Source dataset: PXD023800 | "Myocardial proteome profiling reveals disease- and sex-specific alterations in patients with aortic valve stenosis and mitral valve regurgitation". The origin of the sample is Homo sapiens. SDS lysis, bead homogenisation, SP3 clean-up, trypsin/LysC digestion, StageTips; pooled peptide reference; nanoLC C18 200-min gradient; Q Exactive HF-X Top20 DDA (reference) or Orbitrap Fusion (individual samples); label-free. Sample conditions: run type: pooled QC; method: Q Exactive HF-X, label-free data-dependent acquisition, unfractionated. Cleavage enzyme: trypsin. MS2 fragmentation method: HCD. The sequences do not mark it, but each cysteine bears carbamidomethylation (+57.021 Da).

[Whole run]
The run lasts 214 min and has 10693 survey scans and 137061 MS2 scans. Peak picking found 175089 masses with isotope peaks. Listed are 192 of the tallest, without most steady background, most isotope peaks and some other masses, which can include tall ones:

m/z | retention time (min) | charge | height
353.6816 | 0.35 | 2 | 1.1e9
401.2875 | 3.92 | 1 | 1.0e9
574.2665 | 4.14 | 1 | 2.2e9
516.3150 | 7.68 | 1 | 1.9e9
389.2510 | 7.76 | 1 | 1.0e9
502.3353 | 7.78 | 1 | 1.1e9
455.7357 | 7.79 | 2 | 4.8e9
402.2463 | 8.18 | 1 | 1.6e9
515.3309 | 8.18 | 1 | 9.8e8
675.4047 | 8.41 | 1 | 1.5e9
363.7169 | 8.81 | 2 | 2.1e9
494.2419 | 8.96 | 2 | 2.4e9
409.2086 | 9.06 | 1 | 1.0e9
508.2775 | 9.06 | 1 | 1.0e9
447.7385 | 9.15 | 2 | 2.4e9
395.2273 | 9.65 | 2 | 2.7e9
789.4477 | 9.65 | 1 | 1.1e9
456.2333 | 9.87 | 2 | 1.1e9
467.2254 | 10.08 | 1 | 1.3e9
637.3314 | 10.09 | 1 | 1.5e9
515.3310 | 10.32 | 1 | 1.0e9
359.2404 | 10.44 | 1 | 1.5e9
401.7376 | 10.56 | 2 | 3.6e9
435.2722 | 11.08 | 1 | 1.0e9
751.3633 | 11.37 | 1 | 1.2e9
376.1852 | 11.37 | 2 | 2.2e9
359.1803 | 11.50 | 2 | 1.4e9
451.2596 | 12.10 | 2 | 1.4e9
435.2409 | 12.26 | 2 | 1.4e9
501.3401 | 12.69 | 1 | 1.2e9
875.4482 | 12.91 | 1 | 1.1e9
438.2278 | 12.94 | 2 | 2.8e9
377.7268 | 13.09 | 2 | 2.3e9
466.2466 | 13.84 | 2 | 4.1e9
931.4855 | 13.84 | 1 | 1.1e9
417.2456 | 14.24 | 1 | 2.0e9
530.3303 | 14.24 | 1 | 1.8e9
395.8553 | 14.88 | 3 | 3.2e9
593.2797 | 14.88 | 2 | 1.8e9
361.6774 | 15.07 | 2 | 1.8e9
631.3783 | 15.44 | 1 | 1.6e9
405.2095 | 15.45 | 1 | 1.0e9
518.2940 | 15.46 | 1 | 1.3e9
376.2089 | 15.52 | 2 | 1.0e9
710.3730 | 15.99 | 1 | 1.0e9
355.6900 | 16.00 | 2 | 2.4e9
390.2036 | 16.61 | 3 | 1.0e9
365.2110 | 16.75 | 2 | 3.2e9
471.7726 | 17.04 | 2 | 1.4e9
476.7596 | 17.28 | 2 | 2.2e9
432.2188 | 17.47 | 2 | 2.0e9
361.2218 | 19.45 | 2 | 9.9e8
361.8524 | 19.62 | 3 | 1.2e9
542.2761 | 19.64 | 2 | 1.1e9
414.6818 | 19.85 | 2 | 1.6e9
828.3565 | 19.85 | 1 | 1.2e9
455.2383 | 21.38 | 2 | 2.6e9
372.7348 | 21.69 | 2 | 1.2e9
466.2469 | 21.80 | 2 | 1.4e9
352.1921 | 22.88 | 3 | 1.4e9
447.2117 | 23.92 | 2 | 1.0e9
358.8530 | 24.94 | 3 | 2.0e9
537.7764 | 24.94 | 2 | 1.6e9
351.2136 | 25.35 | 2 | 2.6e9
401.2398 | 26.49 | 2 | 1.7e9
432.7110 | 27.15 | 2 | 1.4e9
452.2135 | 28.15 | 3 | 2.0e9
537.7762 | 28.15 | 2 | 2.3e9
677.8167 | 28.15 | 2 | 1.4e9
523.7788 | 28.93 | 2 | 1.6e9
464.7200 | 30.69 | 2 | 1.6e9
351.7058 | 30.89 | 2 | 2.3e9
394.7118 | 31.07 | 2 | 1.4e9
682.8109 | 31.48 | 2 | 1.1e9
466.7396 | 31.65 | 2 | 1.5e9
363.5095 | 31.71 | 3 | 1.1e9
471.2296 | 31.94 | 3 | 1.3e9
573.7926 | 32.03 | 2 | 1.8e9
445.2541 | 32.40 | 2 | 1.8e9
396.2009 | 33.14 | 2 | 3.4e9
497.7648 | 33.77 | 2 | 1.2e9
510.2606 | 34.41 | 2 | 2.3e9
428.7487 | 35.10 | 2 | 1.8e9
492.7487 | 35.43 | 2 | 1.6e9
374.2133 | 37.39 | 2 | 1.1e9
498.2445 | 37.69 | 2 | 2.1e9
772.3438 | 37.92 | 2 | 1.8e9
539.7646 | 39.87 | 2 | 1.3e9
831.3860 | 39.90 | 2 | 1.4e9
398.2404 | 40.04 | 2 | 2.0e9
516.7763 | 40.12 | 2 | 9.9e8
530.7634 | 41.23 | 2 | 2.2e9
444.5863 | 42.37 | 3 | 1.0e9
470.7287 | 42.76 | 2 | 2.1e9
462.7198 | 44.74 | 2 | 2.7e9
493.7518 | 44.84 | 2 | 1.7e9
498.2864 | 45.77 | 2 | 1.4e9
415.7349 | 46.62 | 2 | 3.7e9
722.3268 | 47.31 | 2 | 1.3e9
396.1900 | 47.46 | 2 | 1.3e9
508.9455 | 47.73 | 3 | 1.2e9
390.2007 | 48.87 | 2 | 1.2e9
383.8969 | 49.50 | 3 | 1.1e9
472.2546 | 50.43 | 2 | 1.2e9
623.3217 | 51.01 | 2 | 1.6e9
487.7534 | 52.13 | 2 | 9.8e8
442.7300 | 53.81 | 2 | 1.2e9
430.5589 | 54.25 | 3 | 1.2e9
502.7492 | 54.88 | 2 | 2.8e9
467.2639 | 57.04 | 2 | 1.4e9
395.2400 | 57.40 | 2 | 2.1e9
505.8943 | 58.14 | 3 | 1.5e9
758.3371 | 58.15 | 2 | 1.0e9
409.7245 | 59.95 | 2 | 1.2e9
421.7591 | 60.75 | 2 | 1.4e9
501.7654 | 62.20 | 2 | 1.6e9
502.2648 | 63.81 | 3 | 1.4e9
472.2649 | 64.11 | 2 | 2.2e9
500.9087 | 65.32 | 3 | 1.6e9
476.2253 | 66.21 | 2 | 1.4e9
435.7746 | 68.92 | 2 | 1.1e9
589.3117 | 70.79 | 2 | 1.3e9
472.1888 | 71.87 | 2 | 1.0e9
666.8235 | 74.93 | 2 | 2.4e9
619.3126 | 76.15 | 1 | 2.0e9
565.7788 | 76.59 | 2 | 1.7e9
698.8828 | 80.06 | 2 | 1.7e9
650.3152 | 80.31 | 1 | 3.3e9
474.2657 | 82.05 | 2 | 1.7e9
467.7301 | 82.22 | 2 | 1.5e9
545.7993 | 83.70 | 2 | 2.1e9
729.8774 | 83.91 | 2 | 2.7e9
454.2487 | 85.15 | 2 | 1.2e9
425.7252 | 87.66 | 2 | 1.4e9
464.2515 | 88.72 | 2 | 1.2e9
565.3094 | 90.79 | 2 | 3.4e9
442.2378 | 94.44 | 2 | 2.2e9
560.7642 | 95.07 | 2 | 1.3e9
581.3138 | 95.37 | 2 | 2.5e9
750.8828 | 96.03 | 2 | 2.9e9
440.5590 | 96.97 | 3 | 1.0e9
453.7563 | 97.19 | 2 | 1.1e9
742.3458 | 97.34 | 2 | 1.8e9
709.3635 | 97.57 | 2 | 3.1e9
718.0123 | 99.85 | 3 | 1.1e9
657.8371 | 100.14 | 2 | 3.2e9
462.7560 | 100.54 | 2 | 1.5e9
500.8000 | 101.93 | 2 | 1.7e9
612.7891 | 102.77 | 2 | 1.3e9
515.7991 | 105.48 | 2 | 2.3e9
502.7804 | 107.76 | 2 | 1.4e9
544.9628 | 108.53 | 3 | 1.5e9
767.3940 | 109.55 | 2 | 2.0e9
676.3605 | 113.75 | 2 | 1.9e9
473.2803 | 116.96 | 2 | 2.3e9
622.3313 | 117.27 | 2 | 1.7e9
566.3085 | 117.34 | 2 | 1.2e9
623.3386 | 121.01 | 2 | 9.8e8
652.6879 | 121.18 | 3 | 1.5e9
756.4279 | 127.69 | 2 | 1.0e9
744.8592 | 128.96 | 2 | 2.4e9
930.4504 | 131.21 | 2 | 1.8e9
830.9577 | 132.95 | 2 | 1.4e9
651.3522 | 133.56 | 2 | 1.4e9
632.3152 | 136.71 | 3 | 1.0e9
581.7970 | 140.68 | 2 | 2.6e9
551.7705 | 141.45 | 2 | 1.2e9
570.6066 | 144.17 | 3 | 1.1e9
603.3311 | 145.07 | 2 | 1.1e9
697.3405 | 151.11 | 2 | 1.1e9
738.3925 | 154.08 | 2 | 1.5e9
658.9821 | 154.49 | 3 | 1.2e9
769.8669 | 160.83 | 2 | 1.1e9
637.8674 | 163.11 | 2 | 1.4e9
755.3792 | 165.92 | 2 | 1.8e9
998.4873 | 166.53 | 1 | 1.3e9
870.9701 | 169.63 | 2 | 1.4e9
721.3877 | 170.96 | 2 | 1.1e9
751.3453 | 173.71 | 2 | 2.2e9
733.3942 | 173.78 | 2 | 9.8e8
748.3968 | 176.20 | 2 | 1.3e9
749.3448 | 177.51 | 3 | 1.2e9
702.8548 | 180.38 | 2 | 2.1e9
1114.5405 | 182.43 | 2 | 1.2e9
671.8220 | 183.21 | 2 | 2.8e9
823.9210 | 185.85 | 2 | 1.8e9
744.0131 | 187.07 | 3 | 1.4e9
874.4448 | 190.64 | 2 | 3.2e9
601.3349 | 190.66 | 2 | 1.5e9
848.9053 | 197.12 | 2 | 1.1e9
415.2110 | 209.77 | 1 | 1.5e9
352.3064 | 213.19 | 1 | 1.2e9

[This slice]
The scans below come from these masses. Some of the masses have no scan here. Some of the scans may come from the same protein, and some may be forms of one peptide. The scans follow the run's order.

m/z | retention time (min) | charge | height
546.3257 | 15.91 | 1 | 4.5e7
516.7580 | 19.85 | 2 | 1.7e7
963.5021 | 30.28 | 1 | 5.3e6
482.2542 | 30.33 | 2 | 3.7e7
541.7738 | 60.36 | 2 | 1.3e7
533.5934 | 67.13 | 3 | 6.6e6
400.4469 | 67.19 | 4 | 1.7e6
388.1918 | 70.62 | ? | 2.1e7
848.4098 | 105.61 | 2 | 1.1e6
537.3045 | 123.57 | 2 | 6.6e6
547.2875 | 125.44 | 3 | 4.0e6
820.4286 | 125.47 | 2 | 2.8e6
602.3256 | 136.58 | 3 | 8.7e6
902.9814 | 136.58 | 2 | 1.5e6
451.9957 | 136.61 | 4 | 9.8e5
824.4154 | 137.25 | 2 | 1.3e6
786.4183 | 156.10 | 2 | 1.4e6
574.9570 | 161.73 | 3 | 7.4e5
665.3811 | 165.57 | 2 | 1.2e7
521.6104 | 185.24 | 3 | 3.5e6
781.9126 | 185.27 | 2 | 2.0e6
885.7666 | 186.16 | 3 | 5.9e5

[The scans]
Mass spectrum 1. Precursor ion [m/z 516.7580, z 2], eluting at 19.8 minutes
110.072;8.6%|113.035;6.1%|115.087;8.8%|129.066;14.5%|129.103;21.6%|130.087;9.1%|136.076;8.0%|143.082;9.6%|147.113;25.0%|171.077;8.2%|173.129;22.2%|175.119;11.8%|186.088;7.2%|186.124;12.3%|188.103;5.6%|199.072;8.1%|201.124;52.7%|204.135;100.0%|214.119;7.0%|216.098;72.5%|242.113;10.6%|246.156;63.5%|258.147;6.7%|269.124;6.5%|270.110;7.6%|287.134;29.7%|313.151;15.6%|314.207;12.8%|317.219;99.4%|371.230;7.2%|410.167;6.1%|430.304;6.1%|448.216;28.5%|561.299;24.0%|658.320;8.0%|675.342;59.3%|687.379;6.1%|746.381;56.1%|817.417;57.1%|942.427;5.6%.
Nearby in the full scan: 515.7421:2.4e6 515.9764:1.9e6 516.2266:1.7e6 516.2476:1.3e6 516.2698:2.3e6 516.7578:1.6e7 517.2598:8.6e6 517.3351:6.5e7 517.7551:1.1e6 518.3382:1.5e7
Labelled peaks:
b2: 216.098
y2: 246.156
y6: 675.342
y8: 817.417
y7: 746.381
int. LS: 201.124
b3: 287.134
y4: 448.216
y5: 561.299
int. LS-CO: 173.129
y1: 175.119
int. AA: 143.082
int. AA-CO: 115.087
b2-NH3: 199.072
y6-NH3: 658.320
b3-NH3: 270.110
int. NA: 186.088
b3-H2O: 269.124
a2: 188.103
Best match: TNAANLSDAR (prob. 0.99)

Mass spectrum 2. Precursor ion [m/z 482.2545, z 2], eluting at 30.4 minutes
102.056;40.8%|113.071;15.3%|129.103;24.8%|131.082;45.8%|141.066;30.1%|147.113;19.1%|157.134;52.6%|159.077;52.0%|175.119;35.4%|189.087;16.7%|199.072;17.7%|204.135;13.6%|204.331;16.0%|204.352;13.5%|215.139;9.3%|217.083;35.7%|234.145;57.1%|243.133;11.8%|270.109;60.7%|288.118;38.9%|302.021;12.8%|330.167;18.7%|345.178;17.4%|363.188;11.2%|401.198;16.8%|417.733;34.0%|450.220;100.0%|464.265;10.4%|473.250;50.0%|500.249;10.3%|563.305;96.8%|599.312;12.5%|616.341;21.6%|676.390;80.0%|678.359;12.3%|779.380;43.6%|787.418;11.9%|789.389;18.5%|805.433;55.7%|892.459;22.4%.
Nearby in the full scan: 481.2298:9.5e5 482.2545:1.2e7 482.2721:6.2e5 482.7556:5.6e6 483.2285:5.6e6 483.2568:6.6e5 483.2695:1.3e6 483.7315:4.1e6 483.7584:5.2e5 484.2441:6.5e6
Labelled peaks:
y4: 450.220
y5: 563.305
y6: 676.390
b3-H2O: 270.109
y2: 234.145
y7: 805.433
b2: 159.077
parent-H2O^2: 473.250
a2: 131.082
imm. E: 102.056
b3: 288.118
int. SE: 217.083
b2-H2O: 141.066
y1-H2O: 129.103
y8: 892.459
y1: 147.113
int. SEL: 330.167
int. SE-H2O: 199.072
y3-H2O: 345.178
int. SE-CO: 189.087
y7-H2O: 787.418
int. EL: 243.133
y3: 363.188
int. EL-CO: 215.139
Best match: ASELISESK (prob. 0.99)

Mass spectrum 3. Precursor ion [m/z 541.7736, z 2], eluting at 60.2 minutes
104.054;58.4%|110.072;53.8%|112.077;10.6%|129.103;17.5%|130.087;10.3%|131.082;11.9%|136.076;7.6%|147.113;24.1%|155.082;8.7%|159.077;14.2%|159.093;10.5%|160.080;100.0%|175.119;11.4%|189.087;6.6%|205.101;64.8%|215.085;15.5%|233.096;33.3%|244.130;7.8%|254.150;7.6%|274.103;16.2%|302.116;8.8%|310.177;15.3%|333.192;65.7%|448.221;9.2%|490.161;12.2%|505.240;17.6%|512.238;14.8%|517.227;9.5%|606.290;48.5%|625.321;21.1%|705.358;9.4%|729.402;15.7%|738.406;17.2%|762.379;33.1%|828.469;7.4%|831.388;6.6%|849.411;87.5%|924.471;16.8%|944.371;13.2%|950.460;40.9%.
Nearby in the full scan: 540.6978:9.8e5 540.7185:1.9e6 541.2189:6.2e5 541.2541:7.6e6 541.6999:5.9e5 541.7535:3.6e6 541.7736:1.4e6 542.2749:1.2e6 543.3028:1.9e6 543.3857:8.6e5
Labelled peaks:
y1: 147.113
y5: 625.321
y1-H2O: 129.103
y6: 738.406
y8: 924.471
y2: 310.177
y4: 512.238
b2: 159.077
a2: 131.082
y1-NH3: 130.087
imm. Y: 136.076
Best match: ASGEIISDYK (prob. 0.99)
Another precursor seems to contribute: MTSGVTGDWK, charge 2, m/z 541.25; its peaks: b2 233.096, y2 333.192, y3 448.221, y4 505.240, y5 606.290, y6 705.358, y7 762.379, y8 849.411, y9 950.460

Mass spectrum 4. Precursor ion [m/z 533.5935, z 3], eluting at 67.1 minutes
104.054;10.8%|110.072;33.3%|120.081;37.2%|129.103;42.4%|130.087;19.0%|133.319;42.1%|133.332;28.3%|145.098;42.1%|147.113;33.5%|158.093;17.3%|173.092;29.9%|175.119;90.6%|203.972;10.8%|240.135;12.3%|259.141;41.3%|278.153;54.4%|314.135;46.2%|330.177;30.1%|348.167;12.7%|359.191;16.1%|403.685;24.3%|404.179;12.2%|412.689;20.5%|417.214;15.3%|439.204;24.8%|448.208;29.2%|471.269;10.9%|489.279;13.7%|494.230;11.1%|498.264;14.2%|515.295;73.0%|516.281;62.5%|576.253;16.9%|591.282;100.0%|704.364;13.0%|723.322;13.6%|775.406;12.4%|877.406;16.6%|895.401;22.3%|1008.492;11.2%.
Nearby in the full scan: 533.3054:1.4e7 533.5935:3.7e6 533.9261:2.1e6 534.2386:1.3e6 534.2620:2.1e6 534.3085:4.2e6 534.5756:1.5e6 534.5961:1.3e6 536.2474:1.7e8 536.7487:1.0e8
Labelled peaks:
y5: 591.282
y2: 278.153
int. PTD: 314.135
y1-H2O: 129.103
a2: 145.098
imm. F: 120.081
y1: 147.113
imm. H: 110.072
b2: 173.092
b8^2: 448.208
b8-H2O^2: 439.204
b7-H2O^2: 403.685
b8: 895.401
b7^2: 412.689
y1-NH3: 130.087
b5: 576.253
b6: 723.322
y6: 704.364
y7: 775.406
b9: 1008.492
y4: 494.230
imm. M: 104.054
Best match: TAEHHFTALPTDMK (prob. 0.99)

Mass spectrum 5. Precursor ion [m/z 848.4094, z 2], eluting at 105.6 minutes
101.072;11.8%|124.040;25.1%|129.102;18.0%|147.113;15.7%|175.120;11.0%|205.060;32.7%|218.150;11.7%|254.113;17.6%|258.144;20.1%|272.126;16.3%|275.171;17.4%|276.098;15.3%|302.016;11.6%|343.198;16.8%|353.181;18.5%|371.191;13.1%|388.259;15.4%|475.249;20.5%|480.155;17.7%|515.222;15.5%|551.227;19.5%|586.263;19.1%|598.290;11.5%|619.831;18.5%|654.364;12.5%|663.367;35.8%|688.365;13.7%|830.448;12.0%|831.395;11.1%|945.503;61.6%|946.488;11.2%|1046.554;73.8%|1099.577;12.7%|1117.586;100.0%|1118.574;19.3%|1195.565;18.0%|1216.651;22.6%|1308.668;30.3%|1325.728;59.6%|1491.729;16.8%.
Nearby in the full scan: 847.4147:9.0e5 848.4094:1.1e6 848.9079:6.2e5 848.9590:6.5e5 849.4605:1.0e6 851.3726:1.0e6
Labelled peaks:
y11: 1117.586
y10: 1046.554
y9: 945.503
y12: 1216.651
y4: 475.249
int. GSL: 258.144
b6-CH4SO: 586.263
y1-H2O: 129.102
b4: 480.155
y14: 1491.729
y1: 147.113
b5-CH4SO: 515.222
y6: 688.365
y11-H2O: 1099.577
imm. Q: 101.072
y2: 218.150
Best match: GM[+15.9949]GW[+31.9898]VATGSLNVEQAK (prob. 0.90)

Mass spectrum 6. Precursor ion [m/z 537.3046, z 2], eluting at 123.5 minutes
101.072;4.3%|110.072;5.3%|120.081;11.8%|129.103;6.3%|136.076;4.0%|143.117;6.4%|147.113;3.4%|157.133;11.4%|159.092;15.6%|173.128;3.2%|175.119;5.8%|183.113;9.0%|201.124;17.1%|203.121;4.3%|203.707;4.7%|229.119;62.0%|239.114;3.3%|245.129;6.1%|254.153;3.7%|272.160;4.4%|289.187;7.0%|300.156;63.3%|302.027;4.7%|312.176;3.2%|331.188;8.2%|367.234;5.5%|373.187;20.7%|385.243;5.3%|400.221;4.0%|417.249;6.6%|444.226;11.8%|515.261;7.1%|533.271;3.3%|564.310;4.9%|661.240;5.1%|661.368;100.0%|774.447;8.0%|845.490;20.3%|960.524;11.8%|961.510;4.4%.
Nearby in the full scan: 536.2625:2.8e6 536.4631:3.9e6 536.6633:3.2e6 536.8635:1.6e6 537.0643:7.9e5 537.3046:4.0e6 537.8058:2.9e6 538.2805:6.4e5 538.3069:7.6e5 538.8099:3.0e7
Labelled peaks:
y6: 661.368
b3: 300.156
b2: 229.119
int. PFQ: 373.187
y8: 845.490
a2: 201.124
int. PFQA: 444.226
imm. F: 120.081
y9: 960.524
y6^2: 331.188
y7: 774.447
int. PFQAA: 515.261
y3: 289.187
y4: 417.249
y1-H2O: 129.103
int. PF: 245.129
y5: 564.310
a3: 272.160
imm. Q: 101.072
y4-NH3: 400.221
y1: 147.113
Best match: LDALPFQAAK (prob. 0.99)

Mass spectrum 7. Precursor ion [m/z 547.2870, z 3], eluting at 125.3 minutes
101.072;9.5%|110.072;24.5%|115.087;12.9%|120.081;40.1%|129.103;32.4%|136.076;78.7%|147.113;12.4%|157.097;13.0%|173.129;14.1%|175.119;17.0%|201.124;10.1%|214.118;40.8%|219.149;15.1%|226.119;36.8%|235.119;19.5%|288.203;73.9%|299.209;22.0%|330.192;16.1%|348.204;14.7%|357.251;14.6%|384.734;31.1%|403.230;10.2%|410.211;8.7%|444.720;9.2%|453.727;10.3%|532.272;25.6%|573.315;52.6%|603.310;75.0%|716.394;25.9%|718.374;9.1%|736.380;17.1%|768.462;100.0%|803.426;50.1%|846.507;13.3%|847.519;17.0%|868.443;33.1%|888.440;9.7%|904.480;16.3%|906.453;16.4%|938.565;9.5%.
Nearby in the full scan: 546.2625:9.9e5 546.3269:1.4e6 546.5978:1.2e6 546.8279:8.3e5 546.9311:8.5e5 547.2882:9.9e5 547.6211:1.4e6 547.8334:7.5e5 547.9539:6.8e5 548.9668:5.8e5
Labelled peaks:
imm. Y: 136.076
y5: 603.310
y2: 288.203
b5: 573.315
y7: 803.426
int. PQ: 226.119
y6: 716.394
y4: 532.272
imm. H: 110.072
b2: 235.119
b6: 736.380
y1: 175.119
b8-H2O: 906.453
y8: 904.480
b3-H2O: 330.192
b3: 348.204
int. SL-CO: 173.129
b8-H2O^2: 453.727
y3: 403.230
int. SL: 201.124
imm. Q: 101.072
b6-H2O: 718.374
b7-H2O^2: 410.211
Best match: HPLPQYTSLAEDLR (prob. 0.99)

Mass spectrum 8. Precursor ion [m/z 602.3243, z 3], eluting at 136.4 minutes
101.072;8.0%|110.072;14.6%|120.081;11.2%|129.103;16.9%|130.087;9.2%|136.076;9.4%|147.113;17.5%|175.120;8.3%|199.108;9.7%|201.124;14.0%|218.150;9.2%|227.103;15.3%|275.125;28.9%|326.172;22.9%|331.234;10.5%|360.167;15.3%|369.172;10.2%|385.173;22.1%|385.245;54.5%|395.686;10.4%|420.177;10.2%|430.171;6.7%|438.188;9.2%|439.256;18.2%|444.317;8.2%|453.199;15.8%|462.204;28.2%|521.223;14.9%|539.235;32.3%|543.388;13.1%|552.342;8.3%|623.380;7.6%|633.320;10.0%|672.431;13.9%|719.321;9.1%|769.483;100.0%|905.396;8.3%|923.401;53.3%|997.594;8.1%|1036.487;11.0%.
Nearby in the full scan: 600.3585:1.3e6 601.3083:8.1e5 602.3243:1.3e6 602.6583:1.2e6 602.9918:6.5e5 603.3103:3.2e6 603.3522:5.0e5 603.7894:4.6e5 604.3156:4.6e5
Labelled peaks:
y7: 769.483
y7^2: 385.245
b8: 923.401
b4: 539.235
b2: 275.125
b8^2: 462.204
int. DLP: 326.172
int. PTAD: 385.173
int. LPEV: 439.256
y1: 147.113
y1-H2O: 129.103
b8-H2O^2: 453.199
int. PE: 227.103
b6-H2O^2: 360.167
b4-H2O: 521.223
imm. H: 110.072
y2-NH3: 201.124
y6: 672.431
y5: 543.388
b9: 1036.487
y3: 331.234
b7-H2O^2: 395.686
b6^2: 369.172
b3-H2O: 420.177
int. TP: 199.108
imm. Y: 136.076
y1-NH3: 130.087
b3: 438.188
y2: 218.150
b6-H2O: 719.321
b8-H2O: 905.396
int. PEVLL: 552.342
y4: 444.317
y9: 997.594
int. PEVLLA: 623.380
Best match: HHYTPTADLPEVLLAK (prob. 0.99)

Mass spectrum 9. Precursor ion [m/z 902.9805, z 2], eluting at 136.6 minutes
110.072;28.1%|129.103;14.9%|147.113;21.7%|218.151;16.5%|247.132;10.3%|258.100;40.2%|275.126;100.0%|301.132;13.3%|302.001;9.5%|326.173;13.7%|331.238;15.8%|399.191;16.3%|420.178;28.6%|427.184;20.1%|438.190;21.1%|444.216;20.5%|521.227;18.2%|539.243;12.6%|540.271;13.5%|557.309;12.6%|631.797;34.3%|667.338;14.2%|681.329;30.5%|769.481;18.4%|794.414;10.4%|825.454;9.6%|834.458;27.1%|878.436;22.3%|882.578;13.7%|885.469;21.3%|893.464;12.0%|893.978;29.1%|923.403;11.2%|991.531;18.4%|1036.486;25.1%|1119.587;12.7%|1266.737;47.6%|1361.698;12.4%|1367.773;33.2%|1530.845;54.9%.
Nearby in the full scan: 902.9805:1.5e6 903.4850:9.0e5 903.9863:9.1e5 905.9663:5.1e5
Same neutral mass as scan 8, in a different charge state and at about the same time. Shared peaks include that scan's b3, b4, b8, b9, y1, y2, y3 and y7.
Labelled peaks:
b2: 275.126
y14: 1530.845
y12: 1266.737
b11^2: 631.797
y13: 1367.773
b12^2: 681.329
parent-H2O^2: 893.978
b3-H2O: 420.178
imm. H: 110.072
y15^2: 834.458
b9: 1036.486
y1: 147.113
b3: 438.190
y7: 769.481
b4-H2O: 521.227
y2: 218.151
y3: 331.238
y1-H2O: 129.103
y8: 882.578
int. DLP: 326.173
int. HY: 301.132
b4: 539.243
b8: 923.403
b14^2: 794.414
a2: 247.132
y15-H2O^2: 825.454
Best match: HHYTPTADLPEVLLAK (prob. 0.99)

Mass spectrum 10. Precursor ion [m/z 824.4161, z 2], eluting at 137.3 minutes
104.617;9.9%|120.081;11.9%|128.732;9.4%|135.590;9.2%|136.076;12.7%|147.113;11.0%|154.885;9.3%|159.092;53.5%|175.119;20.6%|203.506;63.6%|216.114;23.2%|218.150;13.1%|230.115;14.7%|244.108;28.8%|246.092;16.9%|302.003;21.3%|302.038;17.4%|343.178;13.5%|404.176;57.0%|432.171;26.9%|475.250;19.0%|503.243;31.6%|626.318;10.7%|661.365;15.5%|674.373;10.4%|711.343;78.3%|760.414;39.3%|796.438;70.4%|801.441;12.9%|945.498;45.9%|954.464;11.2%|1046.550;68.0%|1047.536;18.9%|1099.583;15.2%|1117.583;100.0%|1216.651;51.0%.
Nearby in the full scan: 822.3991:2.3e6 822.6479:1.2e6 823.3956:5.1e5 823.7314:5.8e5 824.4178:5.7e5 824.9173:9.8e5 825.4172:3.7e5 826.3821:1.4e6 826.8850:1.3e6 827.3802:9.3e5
Against scan 5, the neutral mass is about 47.99 Da lighter. The peaks in common include that scan's y1, y2, y4, y9, y10, y11 and y12. Moved by the same mass: that scan's b4 to 432.171.
Labelled peaks:
y11: 1117.583
y10: 1046.550
a4: 404.176
imm. W: 159.092
y12: 1216.651
y9: 945.498
int. GW: 244.108
b4: 432.171
int. GW-CO: 216.114
y4: 475.250
b3: 246.092
y11-H2O: 1099.583
int. ATG: 230.115
int. GWV: 343.178
y2: 218.150
y7: 801.441
y1: 147.113
Best match: GMGWVATGSLNVEQAK (prob. 0.99)

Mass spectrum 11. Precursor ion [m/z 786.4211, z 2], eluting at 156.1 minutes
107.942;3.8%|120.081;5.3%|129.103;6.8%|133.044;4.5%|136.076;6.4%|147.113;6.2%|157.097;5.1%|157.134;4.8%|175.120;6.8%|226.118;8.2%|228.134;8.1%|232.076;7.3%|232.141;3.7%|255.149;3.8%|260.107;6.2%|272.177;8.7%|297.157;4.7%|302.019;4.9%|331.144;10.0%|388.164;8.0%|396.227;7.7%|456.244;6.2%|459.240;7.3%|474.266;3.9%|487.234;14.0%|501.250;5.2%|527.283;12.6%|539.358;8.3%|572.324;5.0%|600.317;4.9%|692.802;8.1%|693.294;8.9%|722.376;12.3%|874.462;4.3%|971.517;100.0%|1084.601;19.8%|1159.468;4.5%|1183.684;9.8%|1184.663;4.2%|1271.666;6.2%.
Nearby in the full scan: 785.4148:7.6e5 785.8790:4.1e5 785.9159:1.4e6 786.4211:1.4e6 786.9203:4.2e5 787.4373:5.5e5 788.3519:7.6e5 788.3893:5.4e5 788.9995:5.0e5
Labelled peaks:
y9: 971.517
y10: 1084.601
b5: 487.234
int. VAC: 331.144
b3: 228.134
b4: 388.164
int. AC: 232.076
a5: 459.240
y1: 175.120
a2: 129.103
int. CV: 260.107
b2: 157.097
a6: 572.324
b6: 600.317
imm. C(cam): 133.044
y8: 874.462
y4: 474.266
y2: 232.141
Best match: GVACVIPGTLEIEGR isolated at M+1 (prob. 0.99)

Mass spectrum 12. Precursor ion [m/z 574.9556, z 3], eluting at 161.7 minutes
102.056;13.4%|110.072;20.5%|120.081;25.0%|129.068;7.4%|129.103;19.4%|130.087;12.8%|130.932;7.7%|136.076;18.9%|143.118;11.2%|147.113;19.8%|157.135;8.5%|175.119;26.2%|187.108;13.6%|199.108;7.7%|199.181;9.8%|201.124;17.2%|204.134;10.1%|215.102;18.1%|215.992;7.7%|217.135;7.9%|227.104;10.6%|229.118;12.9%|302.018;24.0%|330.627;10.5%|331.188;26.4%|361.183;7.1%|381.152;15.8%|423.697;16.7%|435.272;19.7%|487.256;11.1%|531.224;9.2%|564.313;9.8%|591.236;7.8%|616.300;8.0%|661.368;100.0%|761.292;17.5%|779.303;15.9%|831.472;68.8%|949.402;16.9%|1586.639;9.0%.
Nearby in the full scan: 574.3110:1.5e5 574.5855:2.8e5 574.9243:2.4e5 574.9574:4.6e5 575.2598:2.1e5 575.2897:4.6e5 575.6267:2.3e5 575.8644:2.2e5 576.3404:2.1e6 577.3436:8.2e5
Labelled peaks:
y5: 661.368
y7: 831.472
y5^2: 331.188
y1: 175.119
imm. F: 120.081
imm. H: 110.072
y3: 435.272
imm. Y: 136.076
b6-H2O: 761.292
b8: 949.402
b6: 779.303
b6-H2O^2: 381.152
imm. E: 102.056
int. LPEF: 487.256
int. PE: 227.104
b5-H2O^2: 330.627
y4: 564.313
b4: 531.224
int. PE-CO: 199.108
Best match: HEYTM[+15.9949]TLGLPEFIR (prob. 0.99)

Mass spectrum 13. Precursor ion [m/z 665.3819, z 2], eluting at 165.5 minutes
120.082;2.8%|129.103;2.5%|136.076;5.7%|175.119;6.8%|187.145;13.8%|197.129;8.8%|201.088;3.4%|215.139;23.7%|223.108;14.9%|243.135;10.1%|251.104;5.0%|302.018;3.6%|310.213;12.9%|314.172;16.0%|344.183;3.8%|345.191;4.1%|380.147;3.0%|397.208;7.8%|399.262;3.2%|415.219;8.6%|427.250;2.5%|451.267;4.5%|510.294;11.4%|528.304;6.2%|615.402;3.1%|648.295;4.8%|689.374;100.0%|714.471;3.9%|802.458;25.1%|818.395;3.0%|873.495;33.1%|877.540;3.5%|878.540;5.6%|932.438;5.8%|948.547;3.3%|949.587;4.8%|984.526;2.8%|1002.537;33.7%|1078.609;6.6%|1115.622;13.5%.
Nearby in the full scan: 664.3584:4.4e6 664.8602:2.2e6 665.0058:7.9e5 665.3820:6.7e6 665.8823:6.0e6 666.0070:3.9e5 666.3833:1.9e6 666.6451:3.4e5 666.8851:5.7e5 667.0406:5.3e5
Labelled peaks:
y6: 689.374
y9: 1002.537
y8: 873.495
y7: 802.458
b2: 215.139
int. IEA: 314.172
a2: 187.145
y10: 1115.622
b3-H2O: 310.213
b5-H2O: 510.294
int. IE: 243.135
b2-H2O: 197.129
int. TIEA: 415.219
y1: 175.119
b5: 528.304
y6^2: 345.191
int. TIE: 344.183
int. EA: 201.088
y9-H2O: 984.526
imm. F: 120.082
Best match: LTIEALPFQAAR (prob. 0.99)

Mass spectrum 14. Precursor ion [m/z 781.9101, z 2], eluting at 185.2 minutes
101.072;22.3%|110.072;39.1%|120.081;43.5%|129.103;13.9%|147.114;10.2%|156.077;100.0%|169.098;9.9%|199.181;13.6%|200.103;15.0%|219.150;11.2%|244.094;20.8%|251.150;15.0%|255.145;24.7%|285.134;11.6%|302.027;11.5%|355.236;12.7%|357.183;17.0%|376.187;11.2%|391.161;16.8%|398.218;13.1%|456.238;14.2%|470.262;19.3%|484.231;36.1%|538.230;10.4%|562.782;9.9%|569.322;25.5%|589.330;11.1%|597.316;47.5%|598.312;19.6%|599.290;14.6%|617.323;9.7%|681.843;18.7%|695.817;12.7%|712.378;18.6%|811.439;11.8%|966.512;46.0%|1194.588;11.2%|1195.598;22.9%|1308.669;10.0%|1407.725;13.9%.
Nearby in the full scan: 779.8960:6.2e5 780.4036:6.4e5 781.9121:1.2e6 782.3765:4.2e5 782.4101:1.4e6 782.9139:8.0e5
Labelled peaks:
y1: 156.077
b5: 597.316
y9: 966.512
imm. F: 120.081
imm. H: 110.072
b4: 484.231
a5: 569.322
y2: 255.145
b11: 1195.598
imm. Q: 101.072
b2: 200.103
int. HL: 251.150
int. PLDMAA: 599.290
a4: 456.238
b13: 1407.725
int. FHL: 398.218
int. AALV: 355.236
int. FH: 285.134
b12: 1308.669
b10^2: 562.782
Best match: AQFHLPLDMAALVH (prob. 0.99)

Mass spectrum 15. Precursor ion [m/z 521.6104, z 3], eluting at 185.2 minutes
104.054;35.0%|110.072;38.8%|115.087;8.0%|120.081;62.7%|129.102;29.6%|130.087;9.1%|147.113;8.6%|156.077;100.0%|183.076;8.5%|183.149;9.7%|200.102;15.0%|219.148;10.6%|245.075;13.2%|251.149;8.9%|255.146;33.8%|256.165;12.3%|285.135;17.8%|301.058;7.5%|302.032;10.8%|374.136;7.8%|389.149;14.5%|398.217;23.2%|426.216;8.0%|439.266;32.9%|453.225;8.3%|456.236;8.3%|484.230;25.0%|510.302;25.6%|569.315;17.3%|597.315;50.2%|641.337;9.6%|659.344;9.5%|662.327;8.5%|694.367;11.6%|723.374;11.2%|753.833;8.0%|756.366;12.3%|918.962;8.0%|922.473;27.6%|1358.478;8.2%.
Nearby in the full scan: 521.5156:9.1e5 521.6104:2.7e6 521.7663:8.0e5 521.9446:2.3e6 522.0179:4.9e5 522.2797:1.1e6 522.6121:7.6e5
Same neutral mass as scan 14, at another charge and at about the same time. Recurring here: that scan's b2, b4, b5, y1 and y2.
Labelled peaks:
y1: 156.077
imm. F: 120.081
b5: 597.315
imm. H: 110.072
imm. M: 104.054
y2: 255.146
y4: 439.266
b8: 922.473
y5: 510.302
b4: 484.230
int. FHL: 398.217
int. FH: 285.135
a5: 569.315
b2: 200.102
int. DMAA: 389.149
y7: 756.366
int. AAL: 256.165
b6: 694.367
y6: 641.337
int. HL: 251.149
b2-NH3: 183.076
b8-NH3^2: 453.225
a4: 456.236
Best match: AQFHLPLDMAALVH (prob. 0.99)

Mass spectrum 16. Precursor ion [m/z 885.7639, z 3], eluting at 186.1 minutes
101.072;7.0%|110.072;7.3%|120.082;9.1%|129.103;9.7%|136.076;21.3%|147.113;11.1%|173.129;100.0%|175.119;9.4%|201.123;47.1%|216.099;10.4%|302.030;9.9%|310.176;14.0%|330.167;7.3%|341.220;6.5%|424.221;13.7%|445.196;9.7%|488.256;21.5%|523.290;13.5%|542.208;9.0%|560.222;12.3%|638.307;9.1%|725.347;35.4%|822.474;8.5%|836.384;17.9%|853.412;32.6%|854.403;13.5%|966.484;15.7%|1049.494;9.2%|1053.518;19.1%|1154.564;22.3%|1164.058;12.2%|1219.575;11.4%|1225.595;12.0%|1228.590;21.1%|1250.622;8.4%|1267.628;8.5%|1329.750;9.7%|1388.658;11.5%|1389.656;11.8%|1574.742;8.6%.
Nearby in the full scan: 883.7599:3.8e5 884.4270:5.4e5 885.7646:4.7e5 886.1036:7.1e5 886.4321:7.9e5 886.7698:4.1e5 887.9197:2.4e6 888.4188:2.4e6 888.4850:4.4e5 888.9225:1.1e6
Labelled peaks:
a2: 173.129
b2: 201.123
y6: 725.347
y7: 853.412
y10: 1154.564
imm. Y: 136.076
y9: 1053.518
y7-NH3: 836.384
y8: 966.484
y2: 310.176
y3: 424.221
y4: 523.290
b5: 560.222
y11: 1225.595
y12 13C: 1389.656
y12: 1388.658
y22-NH3^2: 1219.575
y1: 147.113
int. QS: 216.099
b4: 445.196
y1-H2O: 129.103
y5: 638.307
b5-H2O: 542.208
y14: 1574.742
b12: 1267.628
imm. H: 110.072
b3: 330.167
imm. Q: 101.072
Best match: SLEDDISLAHSVYATSLQSDVNYK (prob. 0.99)

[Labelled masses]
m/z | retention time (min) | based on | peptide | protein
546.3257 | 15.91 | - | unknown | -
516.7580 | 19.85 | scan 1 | TNAANLSDAR | NRAP
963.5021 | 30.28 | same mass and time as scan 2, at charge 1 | ASELISESK | NRAP
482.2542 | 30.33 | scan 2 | ASELISESK | NRAP
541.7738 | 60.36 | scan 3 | ASGEIISDYK | NRAP
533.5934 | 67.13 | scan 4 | TAEHHFTALPTDMK | NRAP
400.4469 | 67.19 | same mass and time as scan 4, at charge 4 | TAEHHFTALPTDMK | NRAP
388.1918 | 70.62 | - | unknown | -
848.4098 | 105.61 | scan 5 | GM[+15.9949]GW[+31.9898]VATGSLNVEQAK | NRAP
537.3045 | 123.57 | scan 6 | LDALPFQAAK | NRAP
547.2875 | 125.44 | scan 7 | HPLPQYTSLAEDLR | NRAP
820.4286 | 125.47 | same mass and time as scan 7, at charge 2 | HPLPQYTSLAEDLR | NRAP
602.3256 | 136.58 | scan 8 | HHYTPTADLPEVLLAK | NRAP
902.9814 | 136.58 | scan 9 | HHYTPTADLPEVLLAK | NRAP
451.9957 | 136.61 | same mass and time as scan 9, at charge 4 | HHYTPTADLPEVLLAK | NRAP
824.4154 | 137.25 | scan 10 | GMGWVATGSLNVEQAK | NRAP
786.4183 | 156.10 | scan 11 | GVACVIPGTLEIEGR isolated at M+1 | NRAP
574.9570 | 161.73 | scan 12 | HEYTM[+15.9949]TLGLPEFIR | NRAP
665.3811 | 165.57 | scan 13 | LTIEALPFQAAR | NRAP
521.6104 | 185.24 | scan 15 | AQFHLPLDMAALVH | NRAP
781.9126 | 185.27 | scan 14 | AQFHLPLDMAALVH | NRAP
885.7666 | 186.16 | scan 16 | SLEDDISLAHSVYATSLQSDVNYK | NRAP

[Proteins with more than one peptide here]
- Scans 1, 2, 3, 4, 5, 6, 7, 8, 9, 10, 11, 12, 13, 14, 15 and 16: 13 peptides of Nebulin-related-anchoring protein (NRAP, Q86VF7). These scans cover residues 897-910, 935-950, 1003-1018, 1045-1064, 1081-1104, 1112-1125, 1140-1153, 1178-1192, 1195-1203, 1246-1259, 1262-1271 and 1286-1297 of its 1730 residues.